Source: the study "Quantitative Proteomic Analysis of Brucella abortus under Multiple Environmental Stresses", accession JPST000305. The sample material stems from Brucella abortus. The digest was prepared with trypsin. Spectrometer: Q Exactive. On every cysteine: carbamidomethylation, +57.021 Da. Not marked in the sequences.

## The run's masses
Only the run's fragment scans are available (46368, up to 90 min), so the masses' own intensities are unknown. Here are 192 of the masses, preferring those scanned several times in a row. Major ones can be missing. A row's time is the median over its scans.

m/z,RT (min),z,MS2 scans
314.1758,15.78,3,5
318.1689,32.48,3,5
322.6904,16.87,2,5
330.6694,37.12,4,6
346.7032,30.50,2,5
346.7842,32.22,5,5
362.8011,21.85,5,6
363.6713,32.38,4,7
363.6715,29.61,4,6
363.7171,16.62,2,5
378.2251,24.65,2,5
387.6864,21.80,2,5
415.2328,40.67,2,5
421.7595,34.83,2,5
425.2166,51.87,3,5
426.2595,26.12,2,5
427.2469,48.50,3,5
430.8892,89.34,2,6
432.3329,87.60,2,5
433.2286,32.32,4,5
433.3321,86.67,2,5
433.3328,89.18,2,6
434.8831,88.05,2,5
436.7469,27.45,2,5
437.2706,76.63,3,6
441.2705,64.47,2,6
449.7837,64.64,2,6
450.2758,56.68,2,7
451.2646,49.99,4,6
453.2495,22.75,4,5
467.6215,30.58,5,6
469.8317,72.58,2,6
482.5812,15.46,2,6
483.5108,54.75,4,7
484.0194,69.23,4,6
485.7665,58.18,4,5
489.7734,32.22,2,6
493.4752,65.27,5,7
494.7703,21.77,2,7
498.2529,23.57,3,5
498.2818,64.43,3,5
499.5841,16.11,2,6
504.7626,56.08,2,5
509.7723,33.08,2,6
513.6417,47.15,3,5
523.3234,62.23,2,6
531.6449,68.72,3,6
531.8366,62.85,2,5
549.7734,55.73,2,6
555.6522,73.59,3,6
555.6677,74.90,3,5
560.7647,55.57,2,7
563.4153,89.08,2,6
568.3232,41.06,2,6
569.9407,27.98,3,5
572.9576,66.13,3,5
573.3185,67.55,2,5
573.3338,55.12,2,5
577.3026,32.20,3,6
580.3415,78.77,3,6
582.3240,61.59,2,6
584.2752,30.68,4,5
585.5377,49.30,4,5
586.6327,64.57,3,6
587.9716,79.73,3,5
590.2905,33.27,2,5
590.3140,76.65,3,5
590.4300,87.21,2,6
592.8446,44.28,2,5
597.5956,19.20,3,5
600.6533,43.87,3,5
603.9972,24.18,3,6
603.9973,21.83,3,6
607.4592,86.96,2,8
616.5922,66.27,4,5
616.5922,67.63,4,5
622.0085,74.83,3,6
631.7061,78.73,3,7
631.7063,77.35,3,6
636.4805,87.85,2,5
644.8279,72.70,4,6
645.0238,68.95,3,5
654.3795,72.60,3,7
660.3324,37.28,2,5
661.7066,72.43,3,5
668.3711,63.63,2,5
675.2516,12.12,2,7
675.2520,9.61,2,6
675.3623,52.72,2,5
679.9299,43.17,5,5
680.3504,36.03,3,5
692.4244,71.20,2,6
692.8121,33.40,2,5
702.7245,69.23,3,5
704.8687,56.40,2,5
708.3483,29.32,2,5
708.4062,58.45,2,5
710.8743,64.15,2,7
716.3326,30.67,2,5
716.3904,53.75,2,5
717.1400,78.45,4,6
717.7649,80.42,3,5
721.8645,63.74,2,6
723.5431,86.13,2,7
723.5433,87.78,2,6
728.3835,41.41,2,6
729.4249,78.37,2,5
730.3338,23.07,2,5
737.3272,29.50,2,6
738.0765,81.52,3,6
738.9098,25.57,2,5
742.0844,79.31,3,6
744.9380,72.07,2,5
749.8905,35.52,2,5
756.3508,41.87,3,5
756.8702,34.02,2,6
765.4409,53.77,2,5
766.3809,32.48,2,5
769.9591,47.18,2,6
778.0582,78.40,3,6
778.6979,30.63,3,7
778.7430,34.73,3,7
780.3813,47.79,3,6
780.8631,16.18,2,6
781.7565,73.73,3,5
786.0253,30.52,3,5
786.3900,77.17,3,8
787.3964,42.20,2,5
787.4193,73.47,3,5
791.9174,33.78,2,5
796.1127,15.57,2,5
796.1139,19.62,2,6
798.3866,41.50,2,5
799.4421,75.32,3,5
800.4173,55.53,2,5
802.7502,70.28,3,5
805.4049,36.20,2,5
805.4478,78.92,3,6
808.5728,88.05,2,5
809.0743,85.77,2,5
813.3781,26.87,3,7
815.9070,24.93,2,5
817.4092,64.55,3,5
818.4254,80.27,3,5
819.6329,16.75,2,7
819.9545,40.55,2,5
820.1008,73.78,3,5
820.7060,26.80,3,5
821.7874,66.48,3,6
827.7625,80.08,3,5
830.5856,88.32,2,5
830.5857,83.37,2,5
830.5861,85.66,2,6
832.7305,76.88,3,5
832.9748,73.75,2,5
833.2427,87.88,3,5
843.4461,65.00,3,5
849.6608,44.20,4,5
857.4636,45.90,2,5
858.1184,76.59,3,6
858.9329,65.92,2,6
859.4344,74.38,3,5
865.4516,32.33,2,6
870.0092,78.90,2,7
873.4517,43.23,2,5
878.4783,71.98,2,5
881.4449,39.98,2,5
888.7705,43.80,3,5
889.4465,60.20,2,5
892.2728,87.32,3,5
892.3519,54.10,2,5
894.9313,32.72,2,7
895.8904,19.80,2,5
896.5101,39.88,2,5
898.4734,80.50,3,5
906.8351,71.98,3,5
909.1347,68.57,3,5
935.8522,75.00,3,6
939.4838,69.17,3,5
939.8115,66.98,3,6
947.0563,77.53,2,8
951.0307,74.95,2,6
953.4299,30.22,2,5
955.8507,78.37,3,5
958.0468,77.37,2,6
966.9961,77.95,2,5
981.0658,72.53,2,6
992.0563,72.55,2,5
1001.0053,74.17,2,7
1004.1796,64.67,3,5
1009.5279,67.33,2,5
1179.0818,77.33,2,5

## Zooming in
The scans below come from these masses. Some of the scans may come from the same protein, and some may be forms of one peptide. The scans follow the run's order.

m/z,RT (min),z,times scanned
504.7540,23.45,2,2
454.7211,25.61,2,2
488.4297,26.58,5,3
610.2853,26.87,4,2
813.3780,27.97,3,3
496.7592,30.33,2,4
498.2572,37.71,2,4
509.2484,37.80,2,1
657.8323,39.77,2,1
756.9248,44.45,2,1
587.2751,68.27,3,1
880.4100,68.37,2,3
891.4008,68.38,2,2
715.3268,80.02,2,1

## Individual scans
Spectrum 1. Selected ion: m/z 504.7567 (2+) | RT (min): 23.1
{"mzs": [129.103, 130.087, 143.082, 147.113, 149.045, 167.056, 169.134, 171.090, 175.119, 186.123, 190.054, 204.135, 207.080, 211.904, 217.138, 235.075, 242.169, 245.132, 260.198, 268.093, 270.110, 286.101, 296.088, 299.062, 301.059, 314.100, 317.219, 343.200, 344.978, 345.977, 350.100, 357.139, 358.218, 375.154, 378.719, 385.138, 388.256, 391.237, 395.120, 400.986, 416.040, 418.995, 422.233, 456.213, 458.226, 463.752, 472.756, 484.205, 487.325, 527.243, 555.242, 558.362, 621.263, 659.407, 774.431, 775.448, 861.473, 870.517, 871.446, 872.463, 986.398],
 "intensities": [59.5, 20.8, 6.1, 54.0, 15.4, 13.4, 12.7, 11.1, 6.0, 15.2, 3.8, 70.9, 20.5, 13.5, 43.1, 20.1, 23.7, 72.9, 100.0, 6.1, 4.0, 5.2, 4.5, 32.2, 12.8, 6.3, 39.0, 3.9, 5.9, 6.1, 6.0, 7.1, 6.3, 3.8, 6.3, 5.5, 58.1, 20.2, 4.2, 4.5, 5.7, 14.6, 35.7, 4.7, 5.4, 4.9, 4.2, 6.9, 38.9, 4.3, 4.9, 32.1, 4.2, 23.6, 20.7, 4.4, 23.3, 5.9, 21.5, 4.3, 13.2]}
Ions assigned: 129.103 y1-H2O; 130.087 y1-NH3; 147.113 y1; 186.123 y2-H2O; 204.135 y2; 207.080 a2; 235.075 b2; 286.101 b3-CH4SO; 317.219 y3; 343.200 int. TAVA; 350.100 b3; 375.154 int. SDTA; 378.719 y8-H2O^2; 388.256 y4; 422.233 y9-H2O^2; 472.756 precursor-CH4SO^2; 487.325 y5; 558.362 y6; 621.263 b6; 659.407 y7; 774.431 y8; 861.473 y9
Suggested sequence: M(ox)SDTAVALGK (0.99)

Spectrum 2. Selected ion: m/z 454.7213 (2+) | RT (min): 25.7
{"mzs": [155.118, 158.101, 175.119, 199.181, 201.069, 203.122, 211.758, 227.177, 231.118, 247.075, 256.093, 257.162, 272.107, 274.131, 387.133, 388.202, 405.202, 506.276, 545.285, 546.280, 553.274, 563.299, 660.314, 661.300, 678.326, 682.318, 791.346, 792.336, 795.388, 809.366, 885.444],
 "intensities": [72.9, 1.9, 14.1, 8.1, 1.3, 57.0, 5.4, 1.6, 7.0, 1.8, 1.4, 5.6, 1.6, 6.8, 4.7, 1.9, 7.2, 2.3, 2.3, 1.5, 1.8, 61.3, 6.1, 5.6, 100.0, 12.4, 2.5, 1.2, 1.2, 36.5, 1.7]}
Ions assigned: 175.119 y1; 203.122 a2; 231.118 b2; 247.075 int. MD; 257.162 y2-NH3; 388.202 y3-NH3; 506.276 y4; 545.285 y5-H2O; 563.299 y5; 660.314 y6-H2O; 661.300 y6-NH3; 678.326 y6; 792.336 y7-NH3; 809.366 y7
Suggested sequence: VMDGTMVR (0.99)

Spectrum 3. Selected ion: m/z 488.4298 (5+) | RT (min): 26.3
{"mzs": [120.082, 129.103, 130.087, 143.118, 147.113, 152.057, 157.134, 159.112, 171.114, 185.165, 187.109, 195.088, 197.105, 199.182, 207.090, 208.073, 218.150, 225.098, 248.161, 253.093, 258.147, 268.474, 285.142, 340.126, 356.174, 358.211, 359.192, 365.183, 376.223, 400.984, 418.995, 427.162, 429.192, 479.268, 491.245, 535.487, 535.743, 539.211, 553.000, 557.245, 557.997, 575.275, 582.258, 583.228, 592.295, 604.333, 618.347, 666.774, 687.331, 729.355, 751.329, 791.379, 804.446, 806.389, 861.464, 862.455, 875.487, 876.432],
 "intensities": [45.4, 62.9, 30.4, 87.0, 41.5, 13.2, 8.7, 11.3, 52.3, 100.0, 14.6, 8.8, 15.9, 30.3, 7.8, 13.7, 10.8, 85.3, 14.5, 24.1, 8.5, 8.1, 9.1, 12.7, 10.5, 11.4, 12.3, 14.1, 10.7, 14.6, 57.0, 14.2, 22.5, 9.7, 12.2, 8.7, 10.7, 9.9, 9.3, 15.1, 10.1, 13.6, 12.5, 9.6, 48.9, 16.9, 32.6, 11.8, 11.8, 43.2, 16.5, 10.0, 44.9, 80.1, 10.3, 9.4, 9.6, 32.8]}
Ions assigned: 120.082 immonium F; 129.103 y1-H2O; 130.087 y1-NH3; 147.113 y1; 185.165 a2; 248.161 y2; 340.126 int. SHD; 356.174 y6-H2O^2; 358.211 y3-H2O; 359.192 y3-NH3; 365.183 y6^2; 376.223 y3; 427.162 int. DSHS; 491.245 y4; 575.275 y10^2; 592.295 y5; 687.331 y12^2; 729.355 y6; 876.432 y7
Suggested sequence: LVSHDFNHDSHSSVFHTDQTK (0.90)

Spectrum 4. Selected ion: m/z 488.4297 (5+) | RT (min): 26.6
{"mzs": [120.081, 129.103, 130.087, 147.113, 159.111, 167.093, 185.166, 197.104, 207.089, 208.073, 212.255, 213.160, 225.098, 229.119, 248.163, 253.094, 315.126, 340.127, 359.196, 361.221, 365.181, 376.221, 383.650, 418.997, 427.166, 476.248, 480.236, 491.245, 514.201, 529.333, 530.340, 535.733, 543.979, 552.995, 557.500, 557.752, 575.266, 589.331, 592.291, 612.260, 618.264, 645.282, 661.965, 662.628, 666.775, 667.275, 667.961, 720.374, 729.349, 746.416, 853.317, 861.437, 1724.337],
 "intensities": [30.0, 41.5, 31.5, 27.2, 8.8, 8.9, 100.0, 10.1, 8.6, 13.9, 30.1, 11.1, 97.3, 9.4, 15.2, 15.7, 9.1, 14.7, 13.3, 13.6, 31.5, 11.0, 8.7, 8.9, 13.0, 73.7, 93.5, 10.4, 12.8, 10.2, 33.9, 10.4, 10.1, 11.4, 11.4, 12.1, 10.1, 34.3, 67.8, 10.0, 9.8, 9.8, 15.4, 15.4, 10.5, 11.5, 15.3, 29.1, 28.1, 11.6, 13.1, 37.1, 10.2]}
The same precursor as scan 3 and at about the same time. Recurring here: scan 3's y1, y2, y3, y4, y5, y6 and y6^2.
Ions assigned: 120.081 immonium F; 129.103 y1-H2O; 130.087 y1-NH3; 147.113 y1; 185.166 a2; 213.160 b2; 248.163 y2; 340.127 int. SHD; 359.196 y3-NH3; 365.181 y6^2; 376.221 y3; 491.245 y4; 514.201 int. HDFN; 575.266 y5-NH3; 592.291 y5; 645.282 b11^2; 667.961 y17^3; 729.349 y6
Suggested sequence: LVSHDFNHDSHSSVFHTDQTK (0.90)

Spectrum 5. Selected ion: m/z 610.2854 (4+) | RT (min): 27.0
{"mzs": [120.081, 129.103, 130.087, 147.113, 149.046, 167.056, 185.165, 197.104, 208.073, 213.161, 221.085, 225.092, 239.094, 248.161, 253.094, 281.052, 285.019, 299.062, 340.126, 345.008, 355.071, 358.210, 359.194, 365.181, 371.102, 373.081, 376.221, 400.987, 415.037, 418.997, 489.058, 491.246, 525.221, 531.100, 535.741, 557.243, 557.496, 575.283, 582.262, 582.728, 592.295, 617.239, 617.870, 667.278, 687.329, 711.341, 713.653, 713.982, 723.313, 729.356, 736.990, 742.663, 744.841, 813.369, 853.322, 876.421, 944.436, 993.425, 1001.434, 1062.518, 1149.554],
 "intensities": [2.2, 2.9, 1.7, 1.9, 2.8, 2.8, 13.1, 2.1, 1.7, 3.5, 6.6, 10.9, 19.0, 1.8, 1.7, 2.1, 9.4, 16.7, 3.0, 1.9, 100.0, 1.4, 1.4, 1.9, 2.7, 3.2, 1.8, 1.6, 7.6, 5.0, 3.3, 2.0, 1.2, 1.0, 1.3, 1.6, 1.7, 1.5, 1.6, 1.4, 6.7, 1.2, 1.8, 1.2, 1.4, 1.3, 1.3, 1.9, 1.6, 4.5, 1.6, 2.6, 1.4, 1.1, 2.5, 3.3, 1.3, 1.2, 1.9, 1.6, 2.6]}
Same neutral mass as scan 3, in a different charge state. Shared peaks include that scan's y3, y4, y5, y6, y6^2, y7, y10^2 and y12^2.
Ions assigned: 120.081 immonium F; 129.103 y1-H2O; 130.087 y1-NH3; 147.113 y1; 185.165 a2; 213.161 b2; 248.161 y2; 340.126 int. SHD; 358.210 y3-H2O; 359.194 y3-NH3; 365.181 y6^2; 376.221 y3; 491.246 y4; 557.243 y19^4; 557.496 y19^4+i; 575.283 y10^2; 592.295 y5; 687.329 y12^2; 711.341 y6-H2O; 713.653 y18^3; 713.982 y18^3+i; 723.313 b13-H2O^2; 729.356 y6; 742.663 y19^3; 744.841 y13^2; 813.369 y14^2; 876.421 y7; 1001.434 y17^2; 1062.518 y9; 1149.554 y10
Suggested sequence: LVSHDFNHDSHSSVFHTDQTK (0.99)

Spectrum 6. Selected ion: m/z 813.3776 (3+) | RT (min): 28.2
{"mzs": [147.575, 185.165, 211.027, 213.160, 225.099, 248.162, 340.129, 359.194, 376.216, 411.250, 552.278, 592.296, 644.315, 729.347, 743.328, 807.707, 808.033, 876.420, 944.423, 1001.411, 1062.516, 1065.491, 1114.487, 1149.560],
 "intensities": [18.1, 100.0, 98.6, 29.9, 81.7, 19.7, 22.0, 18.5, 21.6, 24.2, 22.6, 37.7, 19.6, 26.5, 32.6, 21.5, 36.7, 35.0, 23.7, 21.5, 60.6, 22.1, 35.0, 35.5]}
The same neutral mass as scan 4, at another charge, but 2 min later. Shared peaks include scan 4's b2, y2, y3, y5 and y6.
Ions assigned: 185.165 a2; 213.160 b2; 225.099 int. SH; 248.162 y2; 359.194 y3-NH3; 376.216 y3; 552.278 b5; 592.296 y5; 729.347 y6; 807.707 precursor-NH3^3; 876.420 y7; 1062.516 y9; 1065.491 b9; 1149.560 y10
Suggested sequence: LVSHDFNHDSHSSVFHTDQTK (0.99)

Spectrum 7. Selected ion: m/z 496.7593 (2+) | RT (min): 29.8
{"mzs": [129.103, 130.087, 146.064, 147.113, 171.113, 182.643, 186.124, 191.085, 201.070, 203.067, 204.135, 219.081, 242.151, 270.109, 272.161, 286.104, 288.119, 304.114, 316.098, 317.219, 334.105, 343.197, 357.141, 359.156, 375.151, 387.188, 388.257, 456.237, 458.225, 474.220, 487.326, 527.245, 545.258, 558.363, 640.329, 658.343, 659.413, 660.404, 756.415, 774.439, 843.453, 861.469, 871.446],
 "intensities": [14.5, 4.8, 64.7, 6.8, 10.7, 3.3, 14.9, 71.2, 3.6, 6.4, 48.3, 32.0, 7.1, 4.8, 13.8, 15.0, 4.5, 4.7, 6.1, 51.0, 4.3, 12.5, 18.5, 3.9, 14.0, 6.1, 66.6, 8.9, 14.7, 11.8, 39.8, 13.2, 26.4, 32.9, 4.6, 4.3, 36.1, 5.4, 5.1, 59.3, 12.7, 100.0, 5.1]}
Against scan 1, this peptide measures about 15.99 Da lighter. Shared peaks include that scan's y2, y3, y4, y5, y6, y7, y8 and y9. Moved by the same mass: that scan's b2 to 219.081, b3 to 334.105.
Ions assigned: 129.103 y1-H2O; 130.087 y1-NH3; 147.113 y1; 171.113 int. AV; 186.124 y2-H2O; 191.085 a2; 201.070 b2-H2O; 203.067 int. SD; 204.135 y2; 219.081 b2; 242.151 int. AVA; 270.109 int. DTA-H2O; 272.161 int. TAV; 286.104 int. SDT-H2O; 288.119 int. DTA; 304.114 int. SDT; 316.098 b3-H2O; 317.219 y3; 334.105 b3; 343.197 int. TAVA; 375.151 int. SDTA; 387.188 int. DTAV; 388.257 y4; 487.326 y5; 558.363 y6; 659.413 y7; 774.439 y8; 843.453 y9-H2O; 861.469 y9
Suggested sequence: MSDTAVALGK (0.99)

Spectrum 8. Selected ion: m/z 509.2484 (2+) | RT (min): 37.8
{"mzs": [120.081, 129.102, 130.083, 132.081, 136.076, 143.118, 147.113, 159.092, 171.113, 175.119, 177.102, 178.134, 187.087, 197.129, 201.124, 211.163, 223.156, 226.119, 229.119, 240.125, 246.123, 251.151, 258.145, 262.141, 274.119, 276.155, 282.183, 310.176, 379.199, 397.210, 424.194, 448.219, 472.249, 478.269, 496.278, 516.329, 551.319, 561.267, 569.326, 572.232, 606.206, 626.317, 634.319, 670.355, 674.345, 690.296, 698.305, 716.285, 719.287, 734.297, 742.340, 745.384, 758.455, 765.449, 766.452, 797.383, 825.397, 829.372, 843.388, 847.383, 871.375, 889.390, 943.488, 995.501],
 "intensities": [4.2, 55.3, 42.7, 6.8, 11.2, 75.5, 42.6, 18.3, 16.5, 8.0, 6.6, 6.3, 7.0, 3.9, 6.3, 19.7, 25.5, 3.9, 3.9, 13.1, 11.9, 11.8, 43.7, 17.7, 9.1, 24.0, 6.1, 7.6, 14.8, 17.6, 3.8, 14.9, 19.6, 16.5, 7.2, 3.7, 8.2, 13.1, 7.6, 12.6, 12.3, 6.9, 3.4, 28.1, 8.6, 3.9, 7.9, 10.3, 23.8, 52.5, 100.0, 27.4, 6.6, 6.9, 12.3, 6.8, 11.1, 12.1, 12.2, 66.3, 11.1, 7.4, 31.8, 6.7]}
Ions assigned: 129.102 y1-H2O; 136.076 immonium Y; 143.118 a2; 147.113 y1; 171.113 b2; 258.145 y2-H2O; 276.155 y2; 424.194 y7^2; 716.285 y6-H2O; 734.297 y6; 742.340 b7; 829.372 y7-H2O; 843.388 a8; 847.383 y7; 871.375 b8
Suggested sequence: GILGYTDEK and a sodium ion in place of a proton (+21.982 Da), position not fixed by the fragments (0.90)

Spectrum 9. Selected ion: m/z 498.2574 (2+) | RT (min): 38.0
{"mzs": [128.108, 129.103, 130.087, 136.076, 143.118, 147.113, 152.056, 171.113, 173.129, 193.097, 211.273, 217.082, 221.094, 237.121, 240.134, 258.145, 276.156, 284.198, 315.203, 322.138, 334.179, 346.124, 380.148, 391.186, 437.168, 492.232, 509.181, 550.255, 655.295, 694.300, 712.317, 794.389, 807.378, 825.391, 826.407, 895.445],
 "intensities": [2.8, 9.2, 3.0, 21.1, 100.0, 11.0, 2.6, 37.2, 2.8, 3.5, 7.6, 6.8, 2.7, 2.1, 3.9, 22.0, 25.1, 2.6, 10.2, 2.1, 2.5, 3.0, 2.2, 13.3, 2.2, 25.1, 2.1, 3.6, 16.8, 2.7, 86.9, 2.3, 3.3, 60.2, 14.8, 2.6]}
Against scan 8, this peptide measures about 21.98 Da lighter. The peaks in common include scan 8's b2, y1 and y2. Shifted by that mass: scan 8's y6 to 712.317.
Ions assigned: 129.103 y1-H2O; 130.087 y1-NH3; 136.076 immonium Y; 143.118 a2; 147.113 y1; 171.113 b2; 193.097 int. GY-CO; 217.082 int. TD; 221.094 int. GY; 258.145 y2-H2O; 276.156 y2; 284.198 b3; 322.138 int. GYT; 334.179 int. LGY; 346.124 int. TDE; 380.148 int. YTD; 391.186 y3; 437.168 int. GYTD; 492.232 y4; 655.295 y5; 694.300 y6-H2O; 712.317 y6
Suggested sequence: GILGYTDEK (0.99)

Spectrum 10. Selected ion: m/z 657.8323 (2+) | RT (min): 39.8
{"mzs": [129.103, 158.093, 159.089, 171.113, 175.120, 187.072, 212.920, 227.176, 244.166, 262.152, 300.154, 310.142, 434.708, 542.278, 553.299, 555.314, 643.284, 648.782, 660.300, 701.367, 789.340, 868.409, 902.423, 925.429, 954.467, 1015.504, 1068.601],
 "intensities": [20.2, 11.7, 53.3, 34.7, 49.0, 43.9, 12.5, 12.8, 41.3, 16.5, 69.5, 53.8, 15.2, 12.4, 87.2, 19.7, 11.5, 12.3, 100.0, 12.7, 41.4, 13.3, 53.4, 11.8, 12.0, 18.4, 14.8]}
Ions assigned: 158.093 y1-NH3; 171.113 b2; 175.120 y1; 187.072 int. GE; 227.176 int. IL; 262.152 y2; 300.154 b3; 660.300 y6; 789.340 y7; 902.423 y8; 1015.504 y9
Suggested sequence: IGEILEPGDESR (0.99)

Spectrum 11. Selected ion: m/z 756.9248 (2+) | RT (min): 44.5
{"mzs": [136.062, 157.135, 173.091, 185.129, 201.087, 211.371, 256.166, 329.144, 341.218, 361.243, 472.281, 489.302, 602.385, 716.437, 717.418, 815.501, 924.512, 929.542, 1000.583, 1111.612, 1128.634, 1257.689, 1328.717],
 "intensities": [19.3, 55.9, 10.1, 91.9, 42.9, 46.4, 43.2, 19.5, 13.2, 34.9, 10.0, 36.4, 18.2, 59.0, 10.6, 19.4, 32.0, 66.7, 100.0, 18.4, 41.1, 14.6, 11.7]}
Ions assigned: 157.135 a2; 173.091 int. AE-CO; 185.129 b2; 201.087 int. AE; 256.166 b3; 329.144 int. AEQ; 361.243 y3; 472.281 y4-NH3; 489.302 y4; 602.385 y5; 716.437 y6; 815.501 y7; 929.542 y8; 1000.583 y9; 1111.612 y10-NH3; 1128.634 y10; 1257.689 y11; 1328.717 y12
Suggested sequence: ALAEQANVNIQTLK (0.99)

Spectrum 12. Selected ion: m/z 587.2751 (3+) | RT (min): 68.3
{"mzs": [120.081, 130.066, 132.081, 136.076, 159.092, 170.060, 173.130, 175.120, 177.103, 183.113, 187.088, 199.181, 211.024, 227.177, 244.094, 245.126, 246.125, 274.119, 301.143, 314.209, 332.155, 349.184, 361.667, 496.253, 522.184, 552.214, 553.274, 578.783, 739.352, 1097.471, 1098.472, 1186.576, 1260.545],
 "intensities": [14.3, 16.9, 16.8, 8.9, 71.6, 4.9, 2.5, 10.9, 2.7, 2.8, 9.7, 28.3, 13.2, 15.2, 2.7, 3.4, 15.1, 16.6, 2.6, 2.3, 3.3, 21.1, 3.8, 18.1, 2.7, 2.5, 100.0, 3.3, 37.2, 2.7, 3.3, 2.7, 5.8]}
Ions assigned: 120.081 immonium F; 136.076 immonium Y; 159.092 immonium W; 175.120 y1; 199.181 a2; 227.177 b2; 244.094 int. NE; 245.126 y2-NH3; 246.125 int. SW-CO; 274.119 int. SW; 314.209 b3; 332.155 y3-NH3; 349.184 y3; 361.667 y6-NH3^2; 496.253 y4; 522.184 int. YDNE; 552.214 int. SWYD; 553.274 y5; 739.352 y6; 1097.471 y9; 1098.472 y9+i; 1260.545 y10
Suggested sequence: ILSWYDNEWGFSSR (0.99)

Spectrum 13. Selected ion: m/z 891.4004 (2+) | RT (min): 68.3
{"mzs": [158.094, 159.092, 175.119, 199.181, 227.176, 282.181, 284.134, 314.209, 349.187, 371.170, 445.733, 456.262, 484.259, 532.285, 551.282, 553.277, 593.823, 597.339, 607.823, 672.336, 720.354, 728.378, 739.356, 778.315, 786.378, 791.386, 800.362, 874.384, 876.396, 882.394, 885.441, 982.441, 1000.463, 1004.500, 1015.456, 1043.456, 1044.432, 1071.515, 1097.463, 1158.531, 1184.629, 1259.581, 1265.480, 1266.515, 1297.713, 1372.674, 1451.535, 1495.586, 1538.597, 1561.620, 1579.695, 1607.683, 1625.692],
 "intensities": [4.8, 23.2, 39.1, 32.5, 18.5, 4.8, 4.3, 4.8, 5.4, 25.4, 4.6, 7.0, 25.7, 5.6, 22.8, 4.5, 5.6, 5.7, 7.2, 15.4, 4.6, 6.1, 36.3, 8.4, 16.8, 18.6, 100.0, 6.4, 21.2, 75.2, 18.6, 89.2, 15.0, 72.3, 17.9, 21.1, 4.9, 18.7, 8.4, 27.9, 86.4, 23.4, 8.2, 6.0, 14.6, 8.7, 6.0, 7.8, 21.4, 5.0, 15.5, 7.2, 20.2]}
Relative to scan 12, the neutral mass is about 21.98 Da heavier. The peaks in common include that scan's b2, b3, y1, y3, y5 and y6.
Ions assigned: 158.094 y1-NH3; 159.092 immonium W; 175.119 y1; 199.181 a2; 227.176 b2; 314.209 b3; 349.187 y3; 553.277 y5; 739.356 y6; 778.315 y12^2; 800.362 b6; 882.394 precursor-H2O^2; 982.441 y8; 1015.456 a8; 1043.456 b8; 1265.480 y10-NH3; 1538.597 y12-NH3; 1579.695 a13; 1607.683 b13
Suggested sequence: ILSWYDNEWGFSSR and a sodium ion in place of a proton (+21.982 Da), position not fixed by the fragments (0.90)

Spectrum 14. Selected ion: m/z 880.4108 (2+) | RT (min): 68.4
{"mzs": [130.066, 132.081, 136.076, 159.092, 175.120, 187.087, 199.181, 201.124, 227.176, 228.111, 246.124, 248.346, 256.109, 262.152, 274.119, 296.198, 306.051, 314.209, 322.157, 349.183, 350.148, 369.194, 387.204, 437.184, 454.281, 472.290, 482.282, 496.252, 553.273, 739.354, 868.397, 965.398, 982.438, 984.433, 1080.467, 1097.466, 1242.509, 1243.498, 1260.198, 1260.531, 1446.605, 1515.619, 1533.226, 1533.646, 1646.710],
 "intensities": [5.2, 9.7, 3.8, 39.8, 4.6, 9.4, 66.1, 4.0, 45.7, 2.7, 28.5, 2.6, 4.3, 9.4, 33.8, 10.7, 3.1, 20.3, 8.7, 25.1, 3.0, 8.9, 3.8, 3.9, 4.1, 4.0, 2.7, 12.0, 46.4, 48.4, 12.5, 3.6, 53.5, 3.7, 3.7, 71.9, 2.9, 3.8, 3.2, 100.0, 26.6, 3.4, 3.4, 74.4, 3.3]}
The same neutral mass as scan 12, in a different charge state and at about the same time. Shared peaks include scan 12's b3, y1, y3, y4, y5, y6, y9 and y10.
Ions assigned: 136.076 immonium Y; 159.092 immonium W; 175.120 y1; 199.181 a2; 201.124 int. LS; 227.176 b2; 246.124 int. SW-CO; 256.109 int. SW-H2O; 262.152 y2; 274.119 int. SW; 296.198 b3-H2O; 314.209 b3; 322.157 int. WY-CO; 349.183 y3; 350.148 int. WY; 369.194 int. LSW-H2O; 387.204 int. LSW; 437.184 int. SWY; 482.282 b4-H2O; 496.252 y4; 553.273 y5; 739.354 y6; 868.397 y7; 982.438 y8; 1097.466 y9; 1242.509 y10-H2O; 1243.498 y10-NH3; 1260.531 y10; 1446.605 y11; 1515.619 y12-H2O; 1533.646 y12; 1646.710 y13
Suggested sequence: ILSWYDNEWGFSSR (0.99)

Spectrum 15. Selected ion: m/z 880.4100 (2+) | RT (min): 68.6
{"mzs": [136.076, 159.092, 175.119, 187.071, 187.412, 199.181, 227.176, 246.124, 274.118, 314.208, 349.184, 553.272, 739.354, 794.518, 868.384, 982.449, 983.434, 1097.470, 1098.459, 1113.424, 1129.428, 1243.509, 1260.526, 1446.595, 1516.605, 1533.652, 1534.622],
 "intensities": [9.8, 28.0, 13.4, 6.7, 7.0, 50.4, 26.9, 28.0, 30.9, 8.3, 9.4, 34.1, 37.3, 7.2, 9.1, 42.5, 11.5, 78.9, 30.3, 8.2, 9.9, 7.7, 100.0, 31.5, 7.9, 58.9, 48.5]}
Same precursor as scan 14 and at about the same time. Shared peaks include scan 14's y5, y6, y7, y8, y9, y10, y11 and y12.
Ions assigned: 136.076 immonium Y; 159.092 immonium W; 175.119 y1; 199.181 a2; 227.176 b2; 246.124 int. SW-CO; 274.118 int. SW; 314.208 b3; 349.184 y3; 553.272 y5; 739.354 y6; 868.384 y7; 982.449 y8; 1097.470 y9; 1243.509 y10-NH3; 1260.526 y10; 1446.595 y11; 1516.605 y12-NH3; 1533.652 y12
Suggested sequence: ILSWYDNEWGFSSR (0.99)

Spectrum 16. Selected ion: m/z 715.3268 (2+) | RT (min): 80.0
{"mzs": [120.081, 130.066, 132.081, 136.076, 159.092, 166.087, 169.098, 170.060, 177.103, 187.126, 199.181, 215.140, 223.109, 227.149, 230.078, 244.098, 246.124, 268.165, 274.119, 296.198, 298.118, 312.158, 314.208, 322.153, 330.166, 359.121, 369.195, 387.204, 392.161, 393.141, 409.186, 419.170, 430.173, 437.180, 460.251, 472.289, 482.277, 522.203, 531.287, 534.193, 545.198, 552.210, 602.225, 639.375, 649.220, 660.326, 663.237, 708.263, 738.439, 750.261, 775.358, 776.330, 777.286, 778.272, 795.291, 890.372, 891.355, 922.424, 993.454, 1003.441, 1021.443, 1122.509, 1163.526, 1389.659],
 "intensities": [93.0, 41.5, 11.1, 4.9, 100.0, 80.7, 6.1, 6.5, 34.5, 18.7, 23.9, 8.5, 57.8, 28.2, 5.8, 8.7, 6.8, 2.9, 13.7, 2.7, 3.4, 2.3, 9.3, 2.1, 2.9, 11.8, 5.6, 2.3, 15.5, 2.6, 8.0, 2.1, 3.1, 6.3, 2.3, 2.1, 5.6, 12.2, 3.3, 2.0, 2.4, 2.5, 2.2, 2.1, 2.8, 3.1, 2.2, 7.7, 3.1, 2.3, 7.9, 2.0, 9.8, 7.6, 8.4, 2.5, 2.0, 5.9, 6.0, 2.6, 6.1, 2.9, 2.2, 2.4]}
Relative to scan 12, this peptide measures about 330.16 Da lighter. The peaks in common include that scan's b3. Moved by the same mass: scan 12's y4 to 166.087 (y1 here), y5 to 223.109 (y2 here), y6 to 409.186 (y3 here).
Ions assigned: 120.081 immonium F; 136.076 immonium Y; 159.092 immonium W; 166.087 y1; 199.181 a2; 223.109 y2; 230.078 int. DN; 246.124 int. SW-CO; 274.119 int. SW; 296.198 b3-H2O; 314.208 b3; 359.121 int. DNE; 369.195 int. LSW-H2O; 387.204 int. LSW; 393.141 int. YDN; 409.186 y3; 419.170 int. SWY-H2O; 430.173 int. NEW; 437.180 int. SWY; 482.277 b4-H2O; 545.198 int. DNEW; 552.210 int. SWYD; 1003.441 b8-H2O
Suggested sequence: ILSWYDNEWGF (0.50)

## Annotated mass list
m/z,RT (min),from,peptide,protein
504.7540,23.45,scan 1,M(ox)SDTAVALGK,gap
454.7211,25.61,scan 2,VMDGTMVR,gap
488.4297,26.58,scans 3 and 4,LVSHDFNHDSHSSVFHTDQTK,gap
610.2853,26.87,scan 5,LVSHDFNHDSHSSVFHTDQTK,gap
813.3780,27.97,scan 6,LVSHDFNHDSHSSVFHTDQTK,gap
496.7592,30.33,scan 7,MSDTAVALGK,gap
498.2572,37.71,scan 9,GILGYTDEK,gap
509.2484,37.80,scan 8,"GILGYTDEK plus a sodium ion in place of a proton (+21.982 Da), site not determined",gap
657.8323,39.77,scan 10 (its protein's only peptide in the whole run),IGEILEPGDESR,DUF1232 domain-containing protein (Q57FT7) (rests on one peptide)
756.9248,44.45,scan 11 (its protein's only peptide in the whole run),ALAEQANVNIQTLK,HTH cro/C1-type domain-containing protein (Q57FB2) (rests on one peptide)
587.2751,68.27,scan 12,ILSWYDNEWGFSSR,gap
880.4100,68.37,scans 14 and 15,ILSWYDNEWGFSSR,gap
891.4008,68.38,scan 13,"ILSWYDNEWGFSSR plus a sodium ion in place of a proton (+21.982 Da), site not determined",gap
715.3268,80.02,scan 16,ILSWYDNEWGF (uncertain),"gap, if the peptide is right"

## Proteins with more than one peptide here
- Scans 1, 2, 3, 4, 5, 6, 7, 8, 9, 12, 13, 14 and 15: 5 peptides of Glyceraldehyde-3-phosphate dehydrogenase (gap, Q57BF2). These scans cover residues 272-333 of its 335 residues. Scan 16 may belong here too.